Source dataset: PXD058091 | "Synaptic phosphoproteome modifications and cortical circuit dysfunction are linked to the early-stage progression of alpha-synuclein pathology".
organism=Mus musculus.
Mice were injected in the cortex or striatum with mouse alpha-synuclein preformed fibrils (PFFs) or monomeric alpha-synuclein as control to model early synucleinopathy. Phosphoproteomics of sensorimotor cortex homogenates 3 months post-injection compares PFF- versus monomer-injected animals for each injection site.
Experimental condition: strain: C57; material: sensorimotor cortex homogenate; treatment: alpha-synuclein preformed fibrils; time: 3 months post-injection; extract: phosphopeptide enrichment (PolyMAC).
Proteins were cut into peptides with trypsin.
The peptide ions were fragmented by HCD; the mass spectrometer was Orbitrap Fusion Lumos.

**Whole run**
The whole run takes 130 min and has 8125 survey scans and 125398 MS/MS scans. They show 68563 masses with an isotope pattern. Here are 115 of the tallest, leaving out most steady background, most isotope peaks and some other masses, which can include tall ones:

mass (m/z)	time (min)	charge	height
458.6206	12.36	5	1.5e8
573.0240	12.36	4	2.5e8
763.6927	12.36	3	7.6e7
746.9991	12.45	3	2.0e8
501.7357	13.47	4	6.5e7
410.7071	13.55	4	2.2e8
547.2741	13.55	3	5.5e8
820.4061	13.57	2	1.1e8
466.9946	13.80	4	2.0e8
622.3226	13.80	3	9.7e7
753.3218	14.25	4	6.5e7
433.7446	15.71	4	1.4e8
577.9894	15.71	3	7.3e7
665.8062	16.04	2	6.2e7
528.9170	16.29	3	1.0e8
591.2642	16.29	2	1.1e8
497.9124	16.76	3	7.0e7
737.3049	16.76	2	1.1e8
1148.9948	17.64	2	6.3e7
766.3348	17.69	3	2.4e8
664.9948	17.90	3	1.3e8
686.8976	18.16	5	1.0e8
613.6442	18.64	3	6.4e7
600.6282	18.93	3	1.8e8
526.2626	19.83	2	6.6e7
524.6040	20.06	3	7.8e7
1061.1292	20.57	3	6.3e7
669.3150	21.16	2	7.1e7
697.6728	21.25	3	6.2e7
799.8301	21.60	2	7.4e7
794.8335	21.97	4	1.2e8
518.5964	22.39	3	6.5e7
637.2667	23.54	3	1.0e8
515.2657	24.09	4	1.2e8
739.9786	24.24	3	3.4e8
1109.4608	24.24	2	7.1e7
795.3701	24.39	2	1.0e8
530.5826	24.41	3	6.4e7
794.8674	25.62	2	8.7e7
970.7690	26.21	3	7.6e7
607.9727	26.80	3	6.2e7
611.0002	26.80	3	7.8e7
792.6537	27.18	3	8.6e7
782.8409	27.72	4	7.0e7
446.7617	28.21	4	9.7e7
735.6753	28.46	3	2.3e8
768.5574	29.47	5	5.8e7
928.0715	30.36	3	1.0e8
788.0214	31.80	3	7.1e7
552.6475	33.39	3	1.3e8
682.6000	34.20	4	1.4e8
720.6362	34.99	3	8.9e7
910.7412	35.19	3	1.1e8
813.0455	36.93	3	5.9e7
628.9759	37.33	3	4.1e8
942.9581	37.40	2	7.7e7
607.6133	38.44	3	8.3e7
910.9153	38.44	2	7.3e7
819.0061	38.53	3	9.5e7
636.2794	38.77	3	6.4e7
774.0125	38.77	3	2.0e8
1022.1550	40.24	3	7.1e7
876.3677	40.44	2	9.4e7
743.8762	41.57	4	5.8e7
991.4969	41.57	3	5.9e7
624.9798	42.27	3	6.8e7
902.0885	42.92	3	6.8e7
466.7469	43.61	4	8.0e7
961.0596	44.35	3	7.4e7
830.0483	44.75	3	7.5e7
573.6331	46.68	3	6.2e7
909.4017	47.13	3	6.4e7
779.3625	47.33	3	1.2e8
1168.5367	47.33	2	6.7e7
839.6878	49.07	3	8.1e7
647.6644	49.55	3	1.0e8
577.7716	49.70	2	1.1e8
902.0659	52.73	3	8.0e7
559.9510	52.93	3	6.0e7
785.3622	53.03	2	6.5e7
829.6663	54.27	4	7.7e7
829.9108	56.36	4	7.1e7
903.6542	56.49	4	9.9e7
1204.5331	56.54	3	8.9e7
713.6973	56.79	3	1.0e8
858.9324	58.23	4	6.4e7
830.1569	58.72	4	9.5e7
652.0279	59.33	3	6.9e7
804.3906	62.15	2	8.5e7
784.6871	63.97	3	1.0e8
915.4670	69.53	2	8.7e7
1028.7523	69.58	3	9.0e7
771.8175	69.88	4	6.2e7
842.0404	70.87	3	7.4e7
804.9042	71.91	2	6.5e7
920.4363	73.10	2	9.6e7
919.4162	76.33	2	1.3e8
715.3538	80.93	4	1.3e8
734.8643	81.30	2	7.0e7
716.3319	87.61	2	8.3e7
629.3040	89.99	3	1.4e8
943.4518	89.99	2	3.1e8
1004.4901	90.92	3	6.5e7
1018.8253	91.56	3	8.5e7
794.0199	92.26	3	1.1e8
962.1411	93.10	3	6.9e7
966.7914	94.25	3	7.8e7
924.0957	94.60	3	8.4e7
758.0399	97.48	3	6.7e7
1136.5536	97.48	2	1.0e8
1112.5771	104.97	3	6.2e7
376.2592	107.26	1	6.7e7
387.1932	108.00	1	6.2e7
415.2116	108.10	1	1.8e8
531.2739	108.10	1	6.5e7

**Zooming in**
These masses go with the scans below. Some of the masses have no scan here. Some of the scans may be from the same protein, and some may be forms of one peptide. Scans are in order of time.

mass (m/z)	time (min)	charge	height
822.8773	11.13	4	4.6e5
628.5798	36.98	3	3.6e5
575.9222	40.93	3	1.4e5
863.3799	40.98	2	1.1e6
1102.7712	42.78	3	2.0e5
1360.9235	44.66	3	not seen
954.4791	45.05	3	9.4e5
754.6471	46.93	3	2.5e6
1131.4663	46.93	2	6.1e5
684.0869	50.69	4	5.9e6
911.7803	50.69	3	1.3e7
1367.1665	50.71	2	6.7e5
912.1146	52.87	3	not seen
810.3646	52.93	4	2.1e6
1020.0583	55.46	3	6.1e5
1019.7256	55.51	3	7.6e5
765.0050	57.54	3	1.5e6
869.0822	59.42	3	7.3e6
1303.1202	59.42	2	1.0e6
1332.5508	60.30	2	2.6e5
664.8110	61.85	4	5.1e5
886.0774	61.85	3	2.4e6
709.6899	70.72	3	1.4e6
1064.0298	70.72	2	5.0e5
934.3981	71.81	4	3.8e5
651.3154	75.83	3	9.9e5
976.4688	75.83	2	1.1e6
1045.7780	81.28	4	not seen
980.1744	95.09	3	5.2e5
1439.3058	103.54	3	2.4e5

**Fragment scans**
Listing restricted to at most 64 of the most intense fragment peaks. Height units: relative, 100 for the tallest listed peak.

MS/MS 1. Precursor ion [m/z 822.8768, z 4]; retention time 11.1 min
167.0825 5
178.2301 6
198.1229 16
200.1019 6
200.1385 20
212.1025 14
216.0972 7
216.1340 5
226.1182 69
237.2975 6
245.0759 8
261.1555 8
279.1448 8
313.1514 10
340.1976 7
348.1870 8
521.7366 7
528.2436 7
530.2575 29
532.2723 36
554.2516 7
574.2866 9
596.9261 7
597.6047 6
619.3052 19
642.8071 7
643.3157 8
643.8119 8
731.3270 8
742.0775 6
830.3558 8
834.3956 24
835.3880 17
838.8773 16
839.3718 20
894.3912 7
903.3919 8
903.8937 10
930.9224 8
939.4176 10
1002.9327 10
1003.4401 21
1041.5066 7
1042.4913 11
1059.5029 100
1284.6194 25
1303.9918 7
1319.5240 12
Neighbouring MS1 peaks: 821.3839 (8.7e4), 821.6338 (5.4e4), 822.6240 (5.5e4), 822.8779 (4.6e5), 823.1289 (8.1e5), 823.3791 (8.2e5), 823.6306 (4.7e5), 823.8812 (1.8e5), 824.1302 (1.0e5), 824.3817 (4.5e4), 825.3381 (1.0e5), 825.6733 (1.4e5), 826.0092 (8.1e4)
Identified fragments: {"y2+ +NK": 261.1555, "y3+ +S": 348.1870, "y5+ +PS": 532.2723, "y6+ +S": 619.3052, "y8+ +SQ": 834.3956, "y10+ +PQ": 1059.5029, "y10++": 530.2575, "y12+ +PQ": 1284.6194, "y12++": 642.8071, "b18++": 838.8773, "b19++ +E": 903.3919, "b21++ +AQ": 1002.9327, "y10-H2O+": 1041.5066, "y10-NH3+": 1042.4913, "y10-NH3++": 521.7366, "b3-H2O+": 212.1025, "b4-H2O+": 340.1976, "b18-NH3++": 830.3558, "b19-H2O++": 894.3912, "QP-CO internal": 198.1229, "AQ internal": 200.1019, "AK internal": 200.1385, "NT internal": 216.0972, "SK internal": 216.1340, "QP internal": 226.1182, "DE internal": 245.0759, "PQS internal": 313.1514, "PQSQS internal": 528.2436, "PSSSSK internal": 574.2866, "b18++ iso1": 839.3718, "b19++ iso1": 903.8937, "b21++ iso1": 1003.4401}
Likeliest peptide: GTAKPSSSSKDGGGENTDEAQPQPQSQSPSSNK
ID confidence: 90%
Source protein: Serine/threonine-protein phosphatase 2A 56 kDa regulatory subunit (Ppp2r5d, Q7TNL5)

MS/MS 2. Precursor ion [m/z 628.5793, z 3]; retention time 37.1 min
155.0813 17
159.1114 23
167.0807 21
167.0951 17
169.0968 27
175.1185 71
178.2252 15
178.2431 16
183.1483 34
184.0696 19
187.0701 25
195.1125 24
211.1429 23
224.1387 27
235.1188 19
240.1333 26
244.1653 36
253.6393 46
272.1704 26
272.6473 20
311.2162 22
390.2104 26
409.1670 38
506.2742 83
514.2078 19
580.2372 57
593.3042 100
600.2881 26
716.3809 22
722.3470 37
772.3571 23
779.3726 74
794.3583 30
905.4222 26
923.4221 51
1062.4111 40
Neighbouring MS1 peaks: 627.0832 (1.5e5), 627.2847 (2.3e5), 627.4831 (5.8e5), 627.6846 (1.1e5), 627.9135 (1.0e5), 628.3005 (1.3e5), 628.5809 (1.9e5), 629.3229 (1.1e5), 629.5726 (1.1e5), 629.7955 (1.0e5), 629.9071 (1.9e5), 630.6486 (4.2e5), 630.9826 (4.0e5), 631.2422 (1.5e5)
Identified fragments: {"y1+ +R": 175.1185, "y4+ +PFS": 506.2742, "y4++": 253.6393, "y5+ +S": 593.3042, "y6+ +E": 722.3470, "y7+ +G": 779.3726, "y9+ +GS": 923.4221, "y9-H2O+": 905.4222, "GE internal": 187.0701}
Likeliest peptide: T[Phospho]HSTSS[Phospho]SIGSGESPFSR
ID confidence: 15%
Not ruled out: T[Phospho]HSTS[Phospho]SSIGSGESPFSR (15%); T[Phospho]HS[Phospho]TSSSIGSGESPFSR (10%); T[Phospho]HSTSSS[Phospho]IGSGESPFSR (10%); another sequence or form (50%)
The doubt is over which residue is modified.
Source protein: Protein NDRG3 (Ndrg3, Q9QYF9), if the peptide is right

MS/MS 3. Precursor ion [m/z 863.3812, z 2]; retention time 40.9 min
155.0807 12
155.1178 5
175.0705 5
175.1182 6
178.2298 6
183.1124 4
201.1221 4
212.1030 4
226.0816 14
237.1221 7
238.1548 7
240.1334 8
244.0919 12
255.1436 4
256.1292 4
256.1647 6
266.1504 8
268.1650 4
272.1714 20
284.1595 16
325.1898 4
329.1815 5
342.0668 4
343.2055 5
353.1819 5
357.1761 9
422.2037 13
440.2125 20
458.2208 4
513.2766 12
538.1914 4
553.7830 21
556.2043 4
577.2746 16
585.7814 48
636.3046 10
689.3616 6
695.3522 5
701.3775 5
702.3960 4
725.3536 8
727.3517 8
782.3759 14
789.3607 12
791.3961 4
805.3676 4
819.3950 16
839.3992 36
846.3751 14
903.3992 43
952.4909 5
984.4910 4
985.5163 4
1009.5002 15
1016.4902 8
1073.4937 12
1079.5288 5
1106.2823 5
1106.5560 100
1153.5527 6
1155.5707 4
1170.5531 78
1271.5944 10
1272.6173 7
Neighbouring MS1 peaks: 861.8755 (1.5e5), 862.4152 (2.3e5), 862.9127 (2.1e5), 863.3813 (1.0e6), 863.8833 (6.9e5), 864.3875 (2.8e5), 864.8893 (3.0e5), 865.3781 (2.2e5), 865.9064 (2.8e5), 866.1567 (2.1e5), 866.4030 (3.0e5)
Identified fragments: {"y1+ +R": 175.1182, "y2+ +P": 272.1714, "y3+ +A": 343.2055, "y5+ +SM[Oxidation]": 577.2746, "y7+ +PD": 789.3607, "y8+ +G": 846.3751, "y9+ +G": 903.3992, "y10+ +L": 1016.4902, "y11+ +G": 1073.4937, "y12+ +P": 1170.5531, "y12++": 585.7814, "y13+ +T": 1271.5944, "y13++": 636.3046, "b2+ +SS": 175.0705, "b3+ +S[Phospho]": 342.0668, "b5+ +LT": 556.2043, "y2-NH3+": 255.1436, "y5-CH4SO+": 513.2766, "y7-CH4SO+": 725.3536, "y8-CH4SO+": 782.3759, "y9-CH4SO+": 839.3992, "y11-CH4SO+": 1009.5002, "y12-CH4SO+": 1106.5560, "y12-CH4SO++": 553.7830, "y15-H3PO4++": 727.3517, "b3-H3PO4+": 244.0919, "b4-H3PO4+": 357.1761, "b5-H3PO4+": 458.2208, "b5-H2O+": 538.1914, "PG internal": 155.0807, "GGP internal": 212.1030, "TPG internal": 256.1292, "PGL internal": 268.1650}
Likeliest peptide: SSS[Phospho]LTPGLGGPDSM[Oxidation]APR
ID confidence: 95%
Source protein: Protein shisa-7 (Shisa7, Q8C3Q5)

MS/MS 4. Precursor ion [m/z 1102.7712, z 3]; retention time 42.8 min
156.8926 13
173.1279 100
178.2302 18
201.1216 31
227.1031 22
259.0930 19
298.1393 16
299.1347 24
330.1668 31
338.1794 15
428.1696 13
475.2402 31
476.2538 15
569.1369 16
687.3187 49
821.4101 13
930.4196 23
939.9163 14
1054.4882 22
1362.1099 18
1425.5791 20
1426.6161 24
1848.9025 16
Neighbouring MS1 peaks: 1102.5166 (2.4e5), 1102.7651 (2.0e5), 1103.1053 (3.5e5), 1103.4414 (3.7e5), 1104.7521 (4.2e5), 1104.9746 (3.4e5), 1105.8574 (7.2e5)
Identified fragments: {"y2+ +YR": 338.1794, "y3+ +H": 475.2402, "y5+ +PD": 687.3187, "y7+ +NE": 930.4196, "b2+ +TV": 201.1216, "b3+ +E": 330.1668, "b10+": 1054.4882, "y12-H3PO4+": 1425.5791, "a2+": 173.1279, "EP internal": 227.1031, "EE internal": 259.0930, "PEA internal": 298.1393, "PSN internal": 299.1347}
Likeliest peptide: TVEEPSNPEASSSTSVT[Phospho]PDVS[Phospho]DNEPDHYR
ID confidence: 10%
Not ruled out: TVEEPS[Phospho]NPEASSSTSVTPDVS[Phospho]DNEPDHYR (5%); TVEEPSNPEASSSTS[Phospho]VTPDVS[Phospho]DNEPDHYR (5%); TVEEPS[Phospho]NPEASSSTSVT[Phospho]PDVSDNEPDHYR (5%); another sequence or form (75%)
The doubt is over which residue is modified.
Source protein: Phosphatidylinositol 3,4,5-trisphosphate 3-phosphatase and dual-specificity protein phosphatase PTEN (Pten, Q3UUN5), if the peptide is right

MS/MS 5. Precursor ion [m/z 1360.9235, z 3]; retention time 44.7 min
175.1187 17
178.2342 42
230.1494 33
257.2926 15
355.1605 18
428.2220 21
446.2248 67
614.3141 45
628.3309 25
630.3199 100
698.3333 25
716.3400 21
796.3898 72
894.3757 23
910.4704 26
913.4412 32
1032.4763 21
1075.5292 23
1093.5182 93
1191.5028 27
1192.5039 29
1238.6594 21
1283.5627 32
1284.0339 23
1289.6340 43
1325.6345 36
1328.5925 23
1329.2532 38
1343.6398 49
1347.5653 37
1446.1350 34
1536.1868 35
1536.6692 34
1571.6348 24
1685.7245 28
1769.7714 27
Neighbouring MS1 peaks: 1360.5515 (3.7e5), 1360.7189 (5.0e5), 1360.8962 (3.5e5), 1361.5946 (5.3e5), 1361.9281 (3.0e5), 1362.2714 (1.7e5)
Identified fragments: {"y1+ +R": 175.1187, "y5+": 630.3199, "y7+ +PS[Phospho]": 894.3757, "y10+ +PEA": 1191.5028, "b2+ +TK": 230.1494, "b4+ +TD": 446.2248, "b6+ +PA": 614.3141, "b9+ +PMA": 913.4412, "b24++": 1347.5653, "y7-H3PO4+": 796.3898, "y10-H3PO4+": 1093.5182, "y12-H3PO4+": 1289.6340, "y10+ iso1": 1192.5039}
Likeliest peptide: TKTDPAPMAPPPRGEEEEEEEEDEPVPEAPS[Phospho]PTQER
ID confidence: 90%
Source protein: CAP-Gly domain-containing linker protein 3 (Clip3, B9EHT4)

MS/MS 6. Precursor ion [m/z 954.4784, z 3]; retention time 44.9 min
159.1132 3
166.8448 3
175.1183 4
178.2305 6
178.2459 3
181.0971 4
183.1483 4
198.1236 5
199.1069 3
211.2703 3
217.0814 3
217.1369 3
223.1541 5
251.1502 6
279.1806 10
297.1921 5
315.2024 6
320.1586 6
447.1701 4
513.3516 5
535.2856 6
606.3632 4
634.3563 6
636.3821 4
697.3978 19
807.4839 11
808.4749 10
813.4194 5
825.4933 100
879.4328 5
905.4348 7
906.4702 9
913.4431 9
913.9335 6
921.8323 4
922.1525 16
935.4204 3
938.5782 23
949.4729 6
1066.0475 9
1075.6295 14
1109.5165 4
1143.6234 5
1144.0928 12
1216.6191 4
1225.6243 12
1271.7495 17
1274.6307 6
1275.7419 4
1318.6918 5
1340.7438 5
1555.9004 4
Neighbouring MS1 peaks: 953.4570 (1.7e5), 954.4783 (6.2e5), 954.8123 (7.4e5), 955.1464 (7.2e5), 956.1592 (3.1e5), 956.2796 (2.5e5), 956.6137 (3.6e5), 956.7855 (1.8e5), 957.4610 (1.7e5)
Identified fragments: {"y4+": 513.3516, "y7+ +PSQ": 825.4933, "y8+ +I": 938.5782, "y9+ +H": 1075.6295, "y11+ +PV": 1271.7495, "y11++": 636.3821, "b3+ +KSV": 315.2024, "b5+ +YG": 535.2856, "b6+ +V": 634.3563, "y7-H2O+": 807.4839, "y7-NH3+": 808.4749, "b2-H2O+": 198.1236, "b2-NH3+": 199.1069, "b3-H2O+": 297.1921, "b17-H3PO4++": 913.4431, "a6+": 606.3632, "TD internal": 217.0814, "HI-CO internal": 223.1541, "HI internal": 251.1502, "VYG internal": 320.1586, "TDET internal": 447.1701}
Likeliest peptide: KSVYGVTDETQSQS[Phospho]PVHIPSQPIRK
ID confidence: 70%
Not ruled out: KSVYGVTDETQS[Phospho]QSPVHIPSQPIRK (10%); KSVYGVT[Phospho]DETQSQSPVHIPSQPIRK (5%); another sequence or form (15%)
The doubt is over which residue is modified.
Source protein: Regulator of G-protein signaling 6 (Rgs6, Q9Z2H2)

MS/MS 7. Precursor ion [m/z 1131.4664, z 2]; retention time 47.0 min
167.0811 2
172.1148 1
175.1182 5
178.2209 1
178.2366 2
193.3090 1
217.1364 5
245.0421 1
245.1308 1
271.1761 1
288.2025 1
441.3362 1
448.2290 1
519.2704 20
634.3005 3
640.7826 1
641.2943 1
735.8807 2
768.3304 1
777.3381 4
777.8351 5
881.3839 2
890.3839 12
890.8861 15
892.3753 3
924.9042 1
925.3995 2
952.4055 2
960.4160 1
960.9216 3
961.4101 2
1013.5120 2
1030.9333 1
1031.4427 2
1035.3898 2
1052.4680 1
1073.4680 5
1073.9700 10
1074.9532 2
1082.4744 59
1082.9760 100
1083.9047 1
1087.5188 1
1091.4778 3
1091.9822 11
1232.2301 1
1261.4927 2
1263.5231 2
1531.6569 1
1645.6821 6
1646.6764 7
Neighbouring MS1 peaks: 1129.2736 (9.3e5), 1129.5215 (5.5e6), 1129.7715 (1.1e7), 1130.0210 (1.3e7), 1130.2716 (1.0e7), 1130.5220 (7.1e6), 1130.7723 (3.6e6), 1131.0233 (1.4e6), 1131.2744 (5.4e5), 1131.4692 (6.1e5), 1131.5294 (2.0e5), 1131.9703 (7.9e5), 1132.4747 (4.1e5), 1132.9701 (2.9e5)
Identified fragments: {"y1+ +R": 175.1182, "y2+ +L": 288.2025, "y3+ +C[Carbamidomethyl]": 448.2290, "y4+ +A": 519.2704, "y5+ +D": 634.3005, "y7+ +EE": 892.3753, "y10++ +TMR": 640.7826, "y13++ +GSE": 777.3381, "y15++ +PE": 890.3839, "b2+ +MI": 245.1308, "y2-NH3+": 271.1761, "y8-NH3+": 1031.4427, "y10-NH3+": 1263.5231, "y13-H2O++": 768.3304, "y15-H2O++": 881.3839, "y16-H3PO4++": 924.9042, "y17-H3PO4++": 960.4160, "b15-H3PO4+": 1645.6821, "b18-H2O++": 1035.3898, "a2+": 217.1364, "precursor-H3PO4++": 1082.4744, "y13++ iso1": 777.8351, "y15++ iso1": 890.8861, "y16-H3PO4++ iso1": 925.3995, "y17-H3PO4++ iso1": 960.9216, "precursor-H3PO4++ iso1": 1082.9760, "b15-H3PO4+ iso1": 1646.6764}
Likeliest peptide: MIAS[Phospho]PEGSETMREEDAC[Carbamidomethyl]LR
ID confidence: 95%
Source protein: Erythrocyte membrane protein band 4.1 like 1 (Epb41l1, E9PV14)

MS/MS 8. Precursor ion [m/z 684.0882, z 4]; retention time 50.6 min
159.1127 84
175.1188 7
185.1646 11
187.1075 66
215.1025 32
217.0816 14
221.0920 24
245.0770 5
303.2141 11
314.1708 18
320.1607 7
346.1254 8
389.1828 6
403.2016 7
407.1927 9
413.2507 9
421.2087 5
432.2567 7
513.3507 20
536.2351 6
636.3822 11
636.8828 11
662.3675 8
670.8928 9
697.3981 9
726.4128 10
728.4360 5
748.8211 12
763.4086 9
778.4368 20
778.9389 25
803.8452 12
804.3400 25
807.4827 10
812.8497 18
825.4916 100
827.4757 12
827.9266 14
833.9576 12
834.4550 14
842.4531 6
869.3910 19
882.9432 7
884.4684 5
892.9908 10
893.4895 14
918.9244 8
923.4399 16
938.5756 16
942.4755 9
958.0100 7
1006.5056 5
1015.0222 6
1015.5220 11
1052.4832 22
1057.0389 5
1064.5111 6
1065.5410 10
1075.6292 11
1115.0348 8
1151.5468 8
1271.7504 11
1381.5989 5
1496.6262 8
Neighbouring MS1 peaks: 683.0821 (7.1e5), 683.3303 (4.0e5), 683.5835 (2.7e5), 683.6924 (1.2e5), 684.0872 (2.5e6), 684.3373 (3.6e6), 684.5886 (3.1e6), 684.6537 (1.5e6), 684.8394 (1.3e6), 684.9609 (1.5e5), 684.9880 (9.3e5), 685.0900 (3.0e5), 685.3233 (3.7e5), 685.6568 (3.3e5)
Identified fragments: {"y2+ +RK": 303.2141, "y4+ +PI": 513.3507, "y6+ +SQ": 728.4360, "y7+ +P": 825.4916, "y7++": 413.2507, "y8+ +I": 938.5756, "y9+ +H": 1075.6292, "y11+ +PV": 1271.7504, "y11++": 636.3822, "y17++": 1006.5056, "b2+ +SV": 187.1075, "b4+ +YG": 407.1927, "y7-H2O+": 807.4827, "y12-H3PO4++": 670.8928, "y14-H3PO4++": 778.4368, "y15-NH3++": 882.9432, "y16-H3PO4++": 892.9908, "y18-H3PO4++": 1015.0222, "y19-H3PO4++": 1065.5410, "b4-H2O+": 389.1828, "a2+": 159.1127, "TD internal": 217.0816, "YG internal": 221.0920, "DE internal": 245.0770, "VYG internal": 320.1607, "TDE internal": 346.1254, "YGVT internal": 421.2087, "y11++ iso1": 636.8828, "y14-H3PO4++ iso1": 778.9389, "y16-H3PO4++ iso1": 893.4895, "y18-H3PO4++ iso1": 1015.5220}
Likeliest peptide: SVYGVTDETQSQS[Phospho]PVHIPSQPIRK
ID confidence: 98%
Source protein: Regulator of G-protein signaling 6 (Rgs6, Q9Z2H2)

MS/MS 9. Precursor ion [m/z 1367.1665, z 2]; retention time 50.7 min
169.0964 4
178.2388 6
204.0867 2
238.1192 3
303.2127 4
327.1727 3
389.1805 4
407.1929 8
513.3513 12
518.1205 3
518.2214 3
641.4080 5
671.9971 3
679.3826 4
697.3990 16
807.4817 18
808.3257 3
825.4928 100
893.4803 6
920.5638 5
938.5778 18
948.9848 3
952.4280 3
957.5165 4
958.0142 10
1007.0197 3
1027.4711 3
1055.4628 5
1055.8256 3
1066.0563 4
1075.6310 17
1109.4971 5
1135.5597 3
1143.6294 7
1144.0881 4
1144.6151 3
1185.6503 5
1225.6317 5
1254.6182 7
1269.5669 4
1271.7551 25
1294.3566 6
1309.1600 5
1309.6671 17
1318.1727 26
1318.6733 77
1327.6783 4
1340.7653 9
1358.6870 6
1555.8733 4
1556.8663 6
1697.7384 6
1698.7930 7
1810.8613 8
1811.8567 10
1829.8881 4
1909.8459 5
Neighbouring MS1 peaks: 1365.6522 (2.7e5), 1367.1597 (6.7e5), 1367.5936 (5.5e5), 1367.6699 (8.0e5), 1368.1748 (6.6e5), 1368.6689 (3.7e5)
Same neutral mass as scan 8, at another charge and at about the same time. Shared peaks include that scan's b4+, y2+, y4+, y7+, y8+, y9+ and y11+.
Identified fragments: {"y2+ +RK": 303.2127, "y4+ +PI": 513.3513, "y5+ +Q": 641.4080, "y7+ +PS": 825.4928, "y8+ +I": 938.5778, "y9+ +H": 1075.6310, "y11+ +PV": 1271.7551, "b4+": 407.1929, "b9+": 952.4280, "y7-H2O+": 807.4817, "y8-H2O+": 920.5638, "y12-H3PO4+": 1340.7653, "y14-H3PO4+": 1555.8733, "y17-H3PO4++": 957.5165, "b2-H2O+": 169.0964, "b4-H2O+": 389.1805, "b17-H3PO4+": 1810.8613, "precursor-H3PO4++": 1318.1727, "PSQPIR internal": 679.3826, "precursor-H3PO4++ iso1": 1318.6733, "y14-H3PO4+ iso1": 1556.8663, "b17-H3PO4+ iso1": 1811.8567}
Likeliest peptide: SVYGVTDETQSQS[Phospho]PVHIPSQPIRK
ID confidence: 90%
Not ruled out: SVYGVTDETQS[Phospho]QSPVHIPSQPIRK (5%)
The doubt is over which residue is modified.
Source protein: Regulator of G-protein signaling 6 (Rgs6, Q9Z2H2)

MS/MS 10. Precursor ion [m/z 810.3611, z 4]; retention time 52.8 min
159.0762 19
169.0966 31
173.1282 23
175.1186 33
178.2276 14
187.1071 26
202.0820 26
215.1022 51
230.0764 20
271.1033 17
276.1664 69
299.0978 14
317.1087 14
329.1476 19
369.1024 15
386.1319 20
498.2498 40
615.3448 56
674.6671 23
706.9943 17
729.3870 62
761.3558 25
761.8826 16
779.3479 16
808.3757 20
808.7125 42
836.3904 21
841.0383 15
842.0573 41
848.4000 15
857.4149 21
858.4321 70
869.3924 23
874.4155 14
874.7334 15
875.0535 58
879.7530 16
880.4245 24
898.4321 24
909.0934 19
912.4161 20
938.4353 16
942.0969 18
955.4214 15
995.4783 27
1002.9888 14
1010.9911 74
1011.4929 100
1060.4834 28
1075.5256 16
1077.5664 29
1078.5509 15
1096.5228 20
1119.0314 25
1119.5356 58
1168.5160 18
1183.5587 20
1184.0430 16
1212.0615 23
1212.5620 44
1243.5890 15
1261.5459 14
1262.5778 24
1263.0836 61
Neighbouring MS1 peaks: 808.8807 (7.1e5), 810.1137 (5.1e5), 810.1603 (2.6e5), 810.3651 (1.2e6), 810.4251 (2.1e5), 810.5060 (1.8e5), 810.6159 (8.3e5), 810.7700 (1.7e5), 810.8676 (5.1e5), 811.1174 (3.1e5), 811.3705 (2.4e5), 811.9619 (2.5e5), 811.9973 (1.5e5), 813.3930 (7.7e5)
Identified fragments: none
Likeliest peptide: no reliable match

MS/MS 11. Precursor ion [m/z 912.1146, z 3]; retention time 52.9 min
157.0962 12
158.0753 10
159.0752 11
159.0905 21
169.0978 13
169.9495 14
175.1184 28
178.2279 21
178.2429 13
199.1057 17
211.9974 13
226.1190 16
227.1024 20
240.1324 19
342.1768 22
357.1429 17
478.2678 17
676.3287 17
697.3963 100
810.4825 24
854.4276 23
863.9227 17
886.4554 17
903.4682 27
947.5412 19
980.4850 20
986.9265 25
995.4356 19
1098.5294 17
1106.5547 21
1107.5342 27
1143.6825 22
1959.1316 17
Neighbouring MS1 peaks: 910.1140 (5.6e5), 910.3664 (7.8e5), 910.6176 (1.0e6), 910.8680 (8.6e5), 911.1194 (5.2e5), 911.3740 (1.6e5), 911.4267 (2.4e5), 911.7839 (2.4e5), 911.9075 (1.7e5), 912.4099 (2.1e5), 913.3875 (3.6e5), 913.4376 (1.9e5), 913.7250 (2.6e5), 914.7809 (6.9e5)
Identified fragments: {"y1+ +R": 175.1184, "y6+": 697.3963, "y7+ +I": 810.4825, "y8+ +H": 947.5412, "b4+": 478.2678, "b2-NH3+": 199.1057}
Likeliest peptide: KSVYGVTDETQSQS[Phospho]PVHIPSQPIR with an M+1 precursor
ID confidence: 50%
Not ruled out: KSVYGVTDETQS[Phospho]QSPVHIPSQPIR with an M+1 precursor (15%); KSVYGVT[Phospho]DETQSQSPVHIPSQPIR with an M+1 precursor (5%); KSVYGVTDET[Phospho]QSQSPVHIPSQPIR with an M+1 precursor (5%); another sequence or form (25%)
The doubt is over which residue is modified.
Source protein: Regulator of G-protein signaling 6 (Rgs6, Q9Z2H2), if the peptide is right

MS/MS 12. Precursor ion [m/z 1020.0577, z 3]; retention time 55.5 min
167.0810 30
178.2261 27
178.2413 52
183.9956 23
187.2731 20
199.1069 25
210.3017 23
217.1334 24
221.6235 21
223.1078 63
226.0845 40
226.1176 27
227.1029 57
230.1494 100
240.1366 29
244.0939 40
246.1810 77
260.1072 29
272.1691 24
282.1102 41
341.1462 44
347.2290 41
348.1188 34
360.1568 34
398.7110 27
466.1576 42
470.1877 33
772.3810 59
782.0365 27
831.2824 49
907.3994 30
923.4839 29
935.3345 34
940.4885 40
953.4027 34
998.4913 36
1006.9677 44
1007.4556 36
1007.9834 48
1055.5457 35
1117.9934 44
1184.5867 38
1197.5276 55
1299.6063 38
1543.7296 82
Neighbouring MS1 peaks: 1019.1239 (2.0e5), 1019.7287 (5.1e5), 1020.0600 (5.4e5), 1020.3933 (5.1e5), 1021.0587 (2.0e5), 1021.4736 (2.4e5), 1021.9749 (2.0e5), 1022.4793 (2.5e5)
Identified fragments: {"y2+ +KV": 246.1810, "y3+ +T": 347.2290, "y9+": 1055.5457, "y10+ +E": 1184.5867, "y11+ +D": 1299.6063, "y13+ +PF": 1543.7296, "y13++": 772.3810, "y17++": 1006.9677, "y8-NH3+": 923.4839, "b3-H3PO4+": 348.1188, "PEN internal": 341.1462, "PFD internal": 360.1568, "PENE internal": 470.1877}
Likeliest peptide: YS[Phospho]DTTDS[Phospho]DPENEPFDEDQHSQITKV with an M+1 precursor
ID confidence: 30%
Not ruled out: YS[Phospho]DTT[Phospho]DSDPENEPFDEDQHSQITKV with an M+1 precursor (20%); YS[Phospho]DT[Phospho]TDSDPENEPFDEDQHSQITKV with an M+1 precursor (20%); YSDTT[Phospho]DS[Phospho]DPENEPFDEDQHSQITKV with an M+1 precursor (5%); another sequence or form (25%)
The doubt is over which residue is modified.
Source protein: Phosphatidylinositol 3,4,5-trisphosphate 3-phosphatase and dual-specificity protein phosphatase PTEN (Pten, Q3UUN5), if the peptide is right

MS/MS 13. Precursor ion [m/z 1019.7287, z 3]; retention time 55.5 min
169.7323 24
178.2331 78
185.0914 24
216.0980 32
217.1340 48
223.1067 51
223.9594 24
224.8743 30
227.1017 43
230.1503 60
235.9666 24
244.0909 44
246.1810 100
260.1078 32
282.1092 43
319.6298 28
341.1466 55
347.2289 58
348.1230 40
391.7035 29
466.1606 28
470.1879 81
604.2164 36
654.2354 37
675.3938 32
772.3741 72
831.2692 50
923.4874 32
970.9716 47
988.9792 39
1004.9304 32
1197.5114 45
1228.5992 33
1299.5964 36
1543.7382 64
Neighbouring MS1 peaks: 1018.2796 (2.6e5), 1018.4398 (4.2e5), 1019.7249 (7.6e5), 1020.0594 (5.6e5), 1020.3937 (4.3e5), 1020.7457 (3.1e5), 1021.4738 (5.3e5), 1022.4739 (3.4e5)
Identified fragments: {"y2+ +KV": 246.1810, "y3+ +T": 347.2289, "y13+": 1543.7382, "y13++": 772.3741, "y8-NH3+": 923.4874, "b3-H3PO4+": 348.1230, "PEN internal": 341.1466, "PENE internal": 470.1879}
Likeliest peptide: YS[Phospho]DTTDS[Phospho]DPENEPFDEDQHSQITKV
ID confidence: 40%
Not ruled out: YS[Phospho]DTT[Phospho]DSDPENEPFDEDQHSQITKV (15%); YS[Phospho]DT[Phospho]TDSDPENEPFDEDQHSQITKV (15%); YSDTT[Phospho]DS[Phospho]DPENEPFDEDQHSQITKV (5%); another sequence or form (25%)
The doubt is over which residue is modified.
Source protein: Phosphatidylinositol 3,4,5-trisphosphate 3-phosphatase and dual-specificity protein phosphatase PTEN (Pten, Q3UUN5), if the peptide is right

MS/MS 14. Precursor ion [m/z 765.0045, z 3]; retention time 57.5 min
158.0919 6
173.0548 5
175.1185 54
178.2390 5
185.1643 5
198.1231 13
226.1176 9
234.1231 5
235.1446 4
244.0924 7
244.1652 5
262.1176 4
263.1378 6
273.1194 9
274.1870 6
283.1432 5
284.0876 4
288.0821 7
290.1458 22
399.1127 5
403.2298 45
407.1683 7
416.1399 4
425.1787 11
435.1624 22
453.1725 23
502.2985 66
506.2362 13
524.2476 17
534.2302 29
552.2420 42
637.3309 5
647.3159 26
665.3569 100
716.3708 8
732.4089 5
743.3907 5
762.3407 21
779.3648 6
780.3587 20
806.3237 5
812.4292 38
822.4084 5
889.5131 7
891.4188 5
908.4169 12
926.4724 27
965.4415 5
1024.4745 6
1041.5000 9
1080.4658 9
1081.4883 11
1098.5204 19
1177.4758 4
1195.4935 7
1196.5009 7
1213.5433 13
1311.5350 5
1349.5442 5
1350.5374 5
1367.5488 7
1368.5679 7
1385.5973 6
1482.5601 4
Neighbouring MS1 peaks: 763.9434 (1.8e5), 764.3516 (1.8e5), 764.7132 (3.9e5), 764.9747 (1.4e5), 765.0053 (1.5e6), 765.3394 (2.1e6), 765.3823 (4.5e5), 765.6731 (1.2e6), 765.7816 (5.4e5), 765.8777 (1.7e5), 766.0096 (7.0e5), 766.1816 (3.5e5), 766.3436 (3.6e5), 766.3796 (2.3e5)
Identified fragments: {"y1+ +R": 175.1185, "y2+ +D": 290.1458, "y3+ +I": 403.2298, "y4+ +V": 502.2985, "y5+ +Y": 665.3569, "y6+ +F": 812.4292, "y7+ +N": 926.4724, "y8+ +D": 1041.5000, "y9+ +G": 1098.5204, "y10+ +D": 1213.5433, "y12+ +GD": 1385.5973, "b4+": 453.1725, "b5+ +V": 552.2420, "b7+ +ID": 780.3587, "b8+ +Q": 908.4169, "b9+ +G": 965.4415, "b10+ +D": 1080.4658, "b11+ +D": 1195.4935, "y1-NH3+": 158.0919, "y2-NH3+": 273.1194, "y8-NH3+": 1024.4745, "y9-NH3+": 1081.4883, "y12-NH3+": 1368.5679, "b4-H2O+": 435.1624, "b5-H2O+": 534.2302, "b6-H2O+": 647.3159, "b7-H2O+": 762.3407, "b11-H2O+": 1177.4758, "a4+": 425.1787, "a5+": 524.2476, "GD internal": 173.0548, "NF-CO internal": 234.1231, "YV-CO internal": 235.1446, "DQ internal": 244.0924, "NF internal": 262.1176, "YV internal": 263.1378, "GDD internal": 288.0821, "DQGD internal": 416.1399, "b11+ iso1": 1196.5009}
Likeliest peptide: EGEHVIDQGDDGDNFYVIDR
ID confidence: 99%
Source protein: cAMP-dependent protein kinase type II-beta regulatory subunit (Prkar2b, P31324)

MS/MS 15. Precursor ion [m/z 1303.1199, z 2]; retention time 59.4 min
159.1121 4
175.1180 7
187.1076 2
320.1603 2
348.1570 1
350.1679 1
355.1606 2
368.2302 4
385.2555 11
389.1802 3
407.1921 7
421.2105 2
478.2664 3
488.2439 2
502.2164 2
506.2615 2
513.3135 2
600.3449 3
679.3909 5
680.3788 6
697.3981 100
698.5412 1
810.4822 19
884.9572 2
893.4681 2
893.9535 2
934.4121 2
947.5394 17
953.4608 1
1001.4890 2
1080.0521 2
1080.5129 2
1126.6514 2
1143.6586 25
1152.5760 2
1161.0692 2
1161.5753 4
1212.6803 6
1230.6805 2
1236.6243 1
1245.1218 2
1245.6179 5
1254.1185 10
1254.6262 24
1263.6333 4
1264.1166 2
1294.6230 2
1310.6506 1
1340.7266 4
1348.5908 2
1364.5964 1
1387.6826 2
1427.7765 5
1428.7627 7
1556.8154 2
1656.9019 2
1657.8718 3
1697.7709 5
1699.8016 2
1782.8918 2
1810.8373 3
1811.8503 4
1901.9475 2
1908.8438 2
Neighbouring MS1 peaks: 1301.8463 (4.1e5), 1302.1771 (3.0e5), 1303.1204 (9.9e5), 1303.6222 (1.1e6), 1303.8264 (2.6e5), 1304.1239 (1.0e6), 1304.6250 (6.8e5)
Relative to scan 9, the neutral mass is about 128.09 Da lighter. The peaks in common include that scan's b4+. Shifted by that mass: scan 9's y2+ to 175.1180 (y1+ here), y4+ to 385.2555 (y3+ here), y5+ to 513.3135 (y4+ here), y7+ to 697.3981 (y6+ here), y8+ to 810.4822 (y7+ here).
Identified fragments: {"y1+ +R": 175.1180, "y3+ +PI": 385.2555, "y4+ +Q": 513.3135, "y5+ +S": 600.3449, "y6+ +P": 697.3981, "y7+ +I": 810.4822, "y8+ +H": 947.5394, "y10+ +PV": 1143.6586, "y11+ +S[Phospho]": 1310.6506, "b2+ +SV": 187.1076, "b3+ +Y": 350.1679, "b4+ +G": 407.1921, "b5+ +V": 506.2615, "b17+": 1908.8438, "y3-NH3+": 368.2302, "y6-H2O+": 679.3909, "y11-H3PO4+": 1212.6803, "y13-H3PO4+": 1427.7765, "y16-H3PO4++": 893.4681, "y21-H3PO4++": 1161.0692, "b4-H2O+": 389.1802, "b9-H2O+": 934.4121, "b13-H3PO4+": 1364.5964, "b16-H3PO4+": 1697.7709, "a2+": 159.1121, "a5+": 478.2664, "precursor-H3PO4++": 1254.1185, "VYG internal": 320.1603, "YGVT internal": 421.2105, "y21-H3PO4++ iso1": 1161.5753, "precursor-H3PO4++ iso1": 1254.6262}
Likeliest peptide: SVYGVTDETQSQS[Phospho]PVHIPSQPIR
ID confidence: 90%
Source protein: Regulator of G-protein signaling 6 (Rgs6, Q9Z2H2)

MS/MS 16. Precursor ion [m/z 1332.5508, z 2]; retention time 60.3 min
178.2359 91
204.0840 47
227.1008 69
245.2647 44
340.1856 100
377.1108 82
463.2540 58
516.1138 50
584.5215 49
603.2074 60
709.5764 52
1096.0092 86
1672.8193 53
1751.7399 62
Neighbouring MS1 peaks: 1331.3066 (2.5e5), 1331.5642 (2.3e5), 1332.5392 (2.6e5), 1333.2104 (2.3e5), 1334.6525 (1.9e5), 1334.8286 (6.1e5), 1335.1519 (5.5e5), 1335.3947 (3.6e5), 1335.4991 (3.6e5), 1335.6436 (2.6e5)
Identified fragments: none
Likeliest peptide: no peptide assigned

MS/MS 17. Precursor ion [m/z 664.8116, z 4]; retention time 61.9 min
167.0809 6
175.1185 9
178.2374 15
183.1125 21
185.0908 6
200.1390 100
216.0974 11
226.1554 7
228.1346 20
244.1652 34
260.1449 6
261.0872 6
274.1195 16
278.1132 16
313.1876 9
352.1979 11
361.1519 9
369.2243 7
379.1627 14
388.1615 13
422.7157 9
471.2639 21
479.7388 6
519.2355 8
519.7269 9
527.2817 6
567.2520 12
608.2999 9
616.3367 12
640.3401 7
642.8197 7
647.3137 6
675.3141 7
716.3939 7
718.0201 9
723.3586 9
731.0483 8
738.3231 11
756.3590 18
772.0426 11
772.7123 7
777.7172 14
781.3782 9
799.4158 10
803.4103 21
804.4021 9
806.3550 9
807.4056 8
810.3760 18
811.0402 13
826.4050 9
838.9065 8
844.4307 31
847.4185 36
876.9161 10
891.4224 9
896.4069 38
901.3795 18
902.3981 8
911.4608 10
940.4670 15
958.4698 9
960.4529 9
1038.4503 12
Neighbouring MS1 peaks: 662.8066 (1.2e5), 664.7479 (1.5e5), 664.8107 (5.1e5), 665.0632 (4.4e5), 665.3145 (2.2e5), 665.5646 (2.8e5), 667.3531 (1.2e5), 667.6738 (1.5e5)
Identified fragments: {"y2+ +PK": 244.1652, "y6+": 738.3231, "y7+ +Y": 901.3795, "y8+ +H": 1038.4503, "y8++": 519.7269, "y15++": 896.4069, "y16++ +K": 960.4529, "y20+++": 810.3760, "b2+ +NL": 228.1346, "y2-H2O+": 226.1554, "y3-H3PO4+": 313.1876, "y6-H3PO4+": 640.3401, "y6-NH3++": 361.1519, "y7-H3PO4+": 803.4103, "y8-H3PO4+": 940.4670, "y9-H3PO4++": 527.2817, "y9-H2O++": 567.2520, "y16-H3PO4++": 911.4608, "b7-H2O+": 847.4185, "a2+": 200.1390, "PS-H2O internal": 167.0809, "PS internal": 185.0908, "NT internal": 216.0974, "MK internal": 260.1449, "YN internal": 278.1132, "YNT internal": 379.1627}
Likeliest peptide: NLYNTMKPSNLDNLHYNVNS[Phospho]PK
ID confidence: 90%
Source protein: Protein shisa-7 (Shisa7, Q8C3Q5)

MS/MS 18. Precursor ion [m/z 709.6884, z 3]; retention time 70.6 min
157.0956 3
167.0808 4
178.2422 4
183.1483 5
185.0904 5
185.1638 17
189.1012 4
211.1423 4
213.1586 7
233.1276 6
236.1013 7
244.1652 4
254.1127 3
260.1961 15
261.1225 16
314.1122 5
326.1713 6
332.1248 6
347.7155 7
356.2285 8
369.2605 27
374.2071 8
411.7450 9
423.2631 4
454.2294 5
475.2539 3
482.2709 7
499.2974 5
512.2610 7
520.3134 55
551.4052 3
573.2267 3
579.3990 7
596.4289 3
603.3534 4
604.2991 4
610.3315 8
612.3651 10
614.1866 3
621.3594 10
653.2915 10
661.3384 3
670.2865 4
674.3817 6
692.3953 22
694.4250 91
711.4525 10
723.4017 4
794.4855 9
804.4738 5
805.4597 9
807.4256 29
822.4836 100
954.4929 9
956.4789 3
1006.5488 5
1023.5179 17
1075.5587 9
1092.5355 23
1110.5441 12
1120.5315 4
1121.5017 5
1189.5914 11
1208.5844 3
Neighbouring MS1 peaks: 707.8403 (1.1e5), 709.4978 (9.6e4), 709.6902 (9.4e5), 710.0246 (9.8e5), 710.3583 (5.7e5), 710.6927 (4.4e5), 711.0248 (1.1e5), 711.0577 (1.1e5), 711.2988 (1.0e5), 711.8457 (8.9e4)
Identified fragments: {"y2+ +IK": 260.1961, "y3+ +Y": 423.2631, "y4+ +P": 520.3134, "y5+ +T": 621.3594, "y6+ +A": 692.3953, "y7+ +D": 807.4256, "y8+ +F": 954.4929, "y9+ +S[Phospho]": 1121.5017, "y11++ +PS": 653.2915, "b2+ +VI": 213.1586, "b3+ +R": 369.2605, "b5+ +PL": 579.3990, "b6+ +D": 694.4250, "b6++": 347.7155, "b7+ +Q": 822.4836, "b7++": 411.7450, "y5-H2O+": 603.3534, "y6-H2O+": 674.3817, "y9-H3PO4+": 1023.5179, "y9-H3PO4++": 512.2610, "y10-H3PO4+": 1110.5441, "y11-H3PO4++": 604.2991, "b7-H2O+": 804.4738, "b7-NH3+": 805.4597, "a2+": 185.1638, "a5+": 551.4052, "a7+": 794.4855, "PS-CO internal": 157.0956, "PS-H2O internal": 167.0808, "PL-CO internal": 183.1483, "PS internal": 185.0904, "PL internal": 211.1423, "PY-CO internal": 233.1276, "PY internal": 261.1225, "PLD internal": 326.1713, "PYI internal": 374.2071, "PLDQ internal": 454.2294, "TPYI internal": 475.2539, "RPLD internal": 482.2709, "PSS[Phospho]FD internal": 614.1866}
Likeliest peptide: VIRPLDQPSS[Phospho]FDATPYIK
ID confidence: 90%
Not ruled out: VIRPLDQPS[Phospho]SFDATPYIK (10%)
The doubt is over which residue is modified.
Source protein: Cullin-associated NEDD8-dissociated protein 1 (Cand1, Q6ZQ38)

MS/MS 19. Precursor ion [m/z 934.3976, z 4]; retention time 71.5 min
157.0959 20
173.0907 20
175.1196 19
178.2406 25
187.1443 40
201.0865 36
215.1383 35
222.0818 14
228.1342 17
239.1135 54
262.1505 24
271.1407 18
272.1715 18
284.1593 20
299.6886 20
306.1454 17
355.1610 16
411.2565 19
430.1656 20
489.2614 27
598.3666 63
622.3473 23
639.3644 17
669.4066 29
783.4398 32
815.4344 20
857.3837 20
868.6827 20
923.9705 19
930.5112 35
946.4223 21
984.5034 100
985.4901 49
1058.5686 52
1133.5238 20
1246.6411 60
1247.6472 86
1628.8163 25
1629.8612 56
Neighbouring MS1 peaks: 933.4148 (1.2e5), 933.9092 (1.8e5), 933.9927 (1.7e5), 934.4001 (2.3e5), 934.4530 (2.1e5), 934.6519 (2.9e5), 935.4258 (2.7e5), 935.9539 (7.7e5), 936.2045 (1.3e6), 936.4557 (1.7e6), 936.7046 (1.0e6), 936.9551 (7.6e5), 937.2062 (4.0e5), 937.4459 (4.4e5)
Identified fragments: {"y1+ +R": 175.1196, "y5+": 598.3666, "y5++": 299.6886, "y6+ +A": 669.4066, "y7+ +N": 783.4398, "y8+ +F": 930.5112, "y10+ +GA": 1058.5686, "b2+ +GV": 157.0959, "b3+ +N": 271.1407}
Likeliest peptide: GVNFAEEPM[Oxidation]RS[Phospho]DSEN[Deamidated]GEEEEAAEAGAFNAPVINR with an M+1 precursor
ID confidence: 40%
Not ruled out: GVNFAEEPM[Oxidation]RS[Phospho]DSENGEEEEAAEAGAFNAPVINR with an M+2 precursor (10%); GVNFAEEPM[Oxidation]RSDS[Phospho]ENGEEEEAAEAGAFNAPVINR with an M+2 precursor (10%); another sequence or form (40%)
Source protein: cAMP-dependent protein kinase type II-beta regulatory subunit (Prkar2b, P31324), if the peptide is right

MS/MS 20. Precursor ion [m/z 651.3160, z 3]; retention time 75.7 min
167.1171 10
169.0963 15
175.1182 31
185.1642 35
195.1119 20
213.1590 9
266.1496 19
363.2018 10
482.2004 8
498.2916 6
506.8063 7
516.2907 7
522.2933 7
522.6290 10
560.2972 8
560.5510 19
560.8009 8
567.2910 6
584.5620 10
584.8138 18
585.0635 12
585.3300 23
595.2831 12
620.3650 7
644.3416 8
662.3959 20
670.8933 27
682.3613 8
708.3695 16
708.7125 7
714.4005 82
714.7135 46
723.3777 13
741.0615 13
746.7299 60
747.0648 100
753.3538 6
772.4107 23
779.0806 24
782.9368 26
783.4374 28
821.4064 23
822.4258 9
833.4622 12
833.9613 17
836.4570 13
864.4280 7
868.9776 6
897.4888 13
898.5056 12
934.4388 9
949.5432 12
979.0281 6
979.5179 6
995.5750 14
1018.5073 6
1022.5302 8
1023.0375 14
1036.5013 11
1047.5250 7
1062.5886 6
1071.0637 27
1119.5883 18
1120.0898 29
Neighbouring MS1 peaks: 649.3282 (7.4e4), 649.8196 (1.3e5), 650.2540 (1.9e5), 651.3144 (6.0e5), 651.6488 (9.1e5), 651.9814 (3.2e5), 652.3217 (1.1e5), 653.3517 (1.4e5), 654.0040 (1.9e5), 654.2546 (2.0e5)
Identified fragments: {"y1+ +R": 175.1182, "y5+": 585.3300, "b2+ +LV": 213.1590, "y8-H3PO4+": 934.4388, "y9-H3PO4+": 1047.5250, "y14-H3PO4++": 821.4064, "a2+": 185.1642}
Likeliest peptide: LVSQEHLLLS[Phospho]S[Phospho]PEALR
ID confidence: 90%
Source protein: Protein shisa-7 (Shisa7, Q8C3Q5)

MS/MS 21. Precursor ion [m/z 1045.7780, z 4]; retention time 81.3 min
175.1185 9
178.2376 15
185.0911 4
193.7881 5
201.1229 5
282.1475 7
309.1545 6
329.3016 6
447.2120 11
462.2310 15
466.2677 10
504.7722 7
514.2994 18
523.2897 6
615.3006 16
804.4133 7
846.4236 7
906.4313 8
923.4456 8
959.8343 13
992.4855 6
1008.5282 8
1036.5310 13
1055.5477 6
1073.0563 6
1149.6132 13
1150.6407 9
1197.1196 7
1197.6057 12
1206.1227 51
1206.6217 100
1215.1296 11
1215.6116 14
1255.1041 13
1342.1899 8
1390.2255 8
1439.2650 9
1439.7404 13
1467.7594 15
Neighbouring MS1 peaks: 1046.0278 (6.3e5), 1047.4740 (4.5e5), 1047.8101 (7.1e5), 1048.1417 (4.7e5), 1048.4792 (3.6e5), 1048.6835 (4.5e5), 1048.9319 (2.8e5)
Identified fragments: {"y1+ +R": 175.1185, "y4+ +PLE": 514.2994, "y21++": 1255.1041, "b4+": 447.2120, "b6+ +PA": 615.3006, "b10+": 923.4456, "b10++": 462.2310, "b11+ +L": 1036.5310, "b12+ +L": 1149.6132, "b13+ +G": 1206.6217, "y17-H3PO4++": 1008.5282, "y21-H3PO4++": 1206.1227, "y25-H3PO4++": 1390.2255, "PS internal": 185.0911, "PGPG internal": 309.1545, "PPSAI internal": 466.2677, "PSAIPG internal": 523.2897}
Likeliest peptide: ATHHPAPGPGLLGPPSAIPGLQNQQLLGERVEEHS[Phospho]PLER
ID confidence: 90%
Source protein: Voltage-dependent L-type calcium channel subunit beta-3 (Cacnb3, P54285)

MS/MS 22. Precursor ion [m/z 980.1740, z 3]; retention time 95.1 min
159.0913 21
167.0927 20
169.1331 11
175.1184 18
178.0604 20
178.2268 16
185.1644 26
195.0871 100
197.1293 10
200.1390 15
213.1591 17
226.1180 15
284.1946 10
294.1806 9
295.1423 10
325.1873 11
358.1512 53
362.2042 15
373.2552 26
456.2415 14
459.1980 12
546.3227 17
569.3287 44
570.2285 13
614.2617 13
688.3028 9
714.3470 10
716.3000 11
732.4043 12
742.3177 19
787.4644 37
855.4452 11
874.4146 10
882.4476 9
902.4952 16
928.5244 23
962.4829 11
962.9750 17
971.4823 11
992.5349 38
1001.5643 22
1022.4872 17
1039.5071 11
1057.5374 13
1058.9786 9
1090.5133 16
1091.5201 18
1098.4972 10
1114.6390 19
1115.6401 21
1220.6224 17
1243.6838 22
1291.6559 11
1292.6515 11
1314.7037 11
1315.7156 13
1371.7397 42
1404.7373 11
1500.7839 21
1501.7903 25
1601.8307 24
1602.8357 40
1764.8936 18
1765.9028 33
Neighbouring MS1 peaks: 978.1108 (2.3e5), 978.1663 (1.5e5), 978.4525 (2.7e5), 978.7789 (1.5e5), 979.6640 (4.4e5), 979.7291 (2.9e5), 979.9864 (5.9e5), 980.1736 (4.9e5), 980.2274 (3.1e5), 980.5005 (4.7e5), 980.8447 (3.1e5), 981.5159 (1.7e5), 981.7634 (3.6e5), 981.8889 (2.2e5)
Identified fragments: {"y4+": 362.2042, "y6+ +AI": 546.3227, "y7+ +W": 732.4043, "y9+ +PV": 928.5244, "y11+ +YE": 1220.6224, "y12+ +A": 1291.6559, "y13+ +L": 1404.7373, "b2+ +VI": 213.1591, "b3+ +A": 284.1946, "b8+": 855.4452, "y9-NH3++": 456.2415, "y19-NH3++": 1091.5201, "y24-H3PO4++": 1314.7037, "a2+": 185.1644, "W immonium": 159.0913, "y12+ iso1": 1292.6515}
Likeliest peptide: VIADNVKDWS[Phospho]KVVLAYEPVWAIGTGK
ID confidence: 90%
Source protein: Triosephosphate isomerase (Tpi1, P17751)
Looks chimeric with: GHYTEGAELVDSVLDVVR, charge 2, m/z 979.99; its peaks: y1+ 175.1184, b2+ 195.0871, b3+ 358.1512, y3+ 373.2552, b4+ 459.1980, b7+ 716.3000, y7+ 787.4644, y8+ 902.4952, y9+ 1001.5643, y10+ 1114.6390, y11+ 1243.6838, y13+ 1371.7397, y14+ 1500.7839, y15+ 1601.8307, y16+ 1764.8936

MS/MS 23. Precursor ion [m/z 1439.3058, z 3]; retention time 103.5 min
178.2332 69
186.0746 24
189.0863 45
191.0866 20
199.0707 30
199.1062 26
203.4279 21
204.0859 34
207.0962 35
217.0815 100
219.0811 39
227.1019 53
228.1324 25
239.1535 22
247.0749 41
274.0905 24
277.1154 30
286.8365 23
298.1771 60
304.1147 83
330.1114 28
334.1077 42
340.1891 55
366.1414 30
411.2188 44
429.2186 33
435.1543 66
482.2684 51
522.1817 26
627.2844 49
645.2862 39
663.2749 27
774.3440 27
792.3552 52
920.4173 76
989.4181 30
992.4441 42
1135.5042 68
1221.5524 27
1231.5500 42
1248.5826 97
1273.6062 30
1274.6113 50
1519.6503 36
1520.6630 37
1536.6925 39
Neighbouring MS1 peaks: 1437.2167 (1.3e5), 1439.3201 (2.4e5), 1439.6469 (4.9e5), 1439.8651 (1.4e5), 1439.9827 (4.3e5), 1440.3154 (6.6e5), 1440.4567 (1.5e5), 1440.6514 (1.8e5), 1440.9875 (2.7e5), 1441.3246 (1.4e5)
Identified fragments: {"y2+ +TS": 207.0962, "b3+ +SPL": 298.1771, "b4+ +M": 429.2186, "b6+ +SE": 645.2862, "b7+ +F": 792.3552, "b8+ +Q": 920.4173, "b10+ +SQ": 1135.5042, "b11+ +I": 1248.5826, "b14+ +SSN": 1536.6925, "y2-H2O+": 189.0863, "y3-H2O+": 304.1147, "y4-H2O+": 435.1543, "y5-H3PO4+": 522.1817, "b6-H2O+": 627.2844, "b7-H2O+": 774.3440, "b11-NH3+": 1231.5500, "b14-NH3+": 1519.6503, "SE-H2O internal": 199.0707, "PE-CO internal": 199.1062, "SE internal": 217.0815, "PE internal": 227.1019, "NL internal": 228.1324, "MD internal": 247.0749, "EF internal": 277.1154, "PELA internal": 411.2188, "b14-NH3+ iso1": 1520.6630}
Likeliest peptide: SPLMSEFQSQISSNPELAAIFESIQKDSSSTNLES[Phospho]MDTS
ID confidence: 25%
Not ruled out: SPLMSEFQSQISSNPELAAIFESIQKDSSSTNLESMDT[Phospho]S (15%); SPLMSEFQSQISSNPELAAIFESIQKDSSS[Phospho]TNLESMDTS (10%); SPLMSEFQSQISSNPELAAIFESIQKDSS[Phospho]STNLESMDTS (10%); another sequence or form (40%)
The doubt is over which residue is modified.
Source protein: Cullin-associated NEDD8-dissociated protein 1 (Cand1, Q6ZQ38), if the peptide is right

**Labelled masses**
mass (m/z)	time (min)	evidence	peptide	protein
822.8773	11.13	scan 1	GTAKPSSSSKDGGGENTDEAQPQPQSQSPSSNK	Ppp2r5d
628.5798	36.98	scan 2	T[Phospho]HSTSS[Phospho]SIGSGESPFSR (only a guess)	Ndrg3, if the peptide is right
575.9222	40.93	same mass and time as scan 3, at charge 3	SSS[Phospho]LTPGLGGPDSM[Oxidation]APR	Shisa7
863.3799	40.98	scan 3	SSS[Phospho]LTPGLGGPDSM[Oxidation]APR	Shisa7
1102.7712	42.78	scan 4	TVEEPSNPEASSSTSVT[Phospho]PDVS[Phospho]DNEPDHYR (only a guess)	Pten, if the peptide is right
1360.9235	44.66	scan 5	TKTDPAPMAPPPRGEEEEEEEEDEPVPEAPS[Phospho]PTQER	Clip3
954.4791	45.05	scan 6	KSVYGVTDETQSQS[Phospho]PVHIPSQPIRK (site uncertain)	Rgs6
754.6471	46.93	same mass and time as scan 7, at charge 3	MIAS[Phospho]PEGSETMREEDAC[Carbamidomethyl]LR	Epb41l1
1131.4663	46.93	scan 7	MIAS[Phospho]PEGSETMREEDAC[Carbamidomethyl]LR	Epb41l1
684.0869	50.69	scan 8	SVYGVTDETQSQS[Phospho]PVHIPSQPIRK	Rgs6
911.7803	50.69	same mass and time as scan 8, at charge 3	SVYGVTDETQSQS[Phospho]PVHIPSQPIRK	Rgs6
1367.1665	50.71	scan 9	SVYGVTDETQSQS[Phospho]PVHIPSQPIRK (site uncertain)	Rgs6
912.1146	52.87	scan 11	KSVYGVTDETQSQS[Phospho]PVHIPSQPIR with an M+1 precursor (uncertain)	Rgs6, if the peptide is right
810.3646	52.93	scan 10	no label	-
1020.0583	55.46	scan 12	YS[Phospho]DTTDS[Phospho]DPENEPFDEDQHSQITKV with an M+1 precursor (only a guess)	Pten, if the peptide is right
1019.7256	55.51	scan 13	YS[Phospho]DTTDS[Phospho]DPENEPFDEDQHSQITKV (only a guess)	Pten, if the peptide is right
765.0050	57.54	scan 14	EGEHVIDQGDDGDNFYVIDR	Prkar2b
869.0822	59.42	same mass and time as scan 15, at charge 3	SVYGVTDETQSQS[Phospho]PVHIPSQPIR	Rgs6
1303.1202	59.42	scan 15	SVYGVTDETQSQS[Phospho]PVHIPSQPIR	Rgs6
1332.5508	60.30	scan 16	no label	-
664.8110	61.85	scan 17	NLYNTMKPSNLDNLHYNVNS[Phospho]PK	Shisa7
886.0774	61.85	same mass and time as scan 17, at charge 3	NLYNTMKPSNLDNLHYNVNS[Phospho]PK	Shisa7
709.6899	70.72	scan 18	VIRPLDQPSS[Phospho]FDATPYIK (site uncertain)	Cand1
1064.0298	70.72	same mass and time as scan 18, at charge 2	VIRPLDQPSS[Phospho]FDATPYIK (site uncertain)	Cand1
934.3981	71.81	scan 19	GVNFAEEPM[Oxidation]RS[Phospho]DSEN[Deamidated]GEEEEAAEAGAFNAPVINR with an M+1 precursor (only a guess)	Prkar2b, if the peptide is right
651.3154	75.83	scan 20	LVSQEHLLLS[Phospho]S[Phospho]PEALR	Shisa7
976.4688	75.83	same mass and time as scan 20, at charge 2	LVSQEHLLLS[Phospho]S[Phospho]PEALR	Shisa7
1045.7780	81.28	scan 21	ATHHPAPGPGLLGPPSAIPGLQNQQLLGERVEEHS[Phospho]PLER	Cacnb3
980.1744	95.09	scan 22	VIADNVKDWS[Phospho]KVVLAYEPVWAIGTGK	Tpi1
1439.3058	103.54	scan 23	SPLMSEFQSQISSNPELAAIFESIQKDSSSTNLES[Phospho]MDTS (only a guess)	Cand1, if the peptide is right

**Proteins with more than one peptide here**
- Scans 3, 17 and 20: 3 peptides of Protein shisa-7 (Shisa7, Q8C3Q5). These scans cover residues 248-264, 268-289 and 428-443 of its 558 residues.
- Scans 6, 8, 9 and 15: 3 peptides of Regulator of G-protein signaling 6 (Rgs6, Q9Z2H2). These scans cover residues 231-255 of its 472 residues. Scan 11 may belong here too.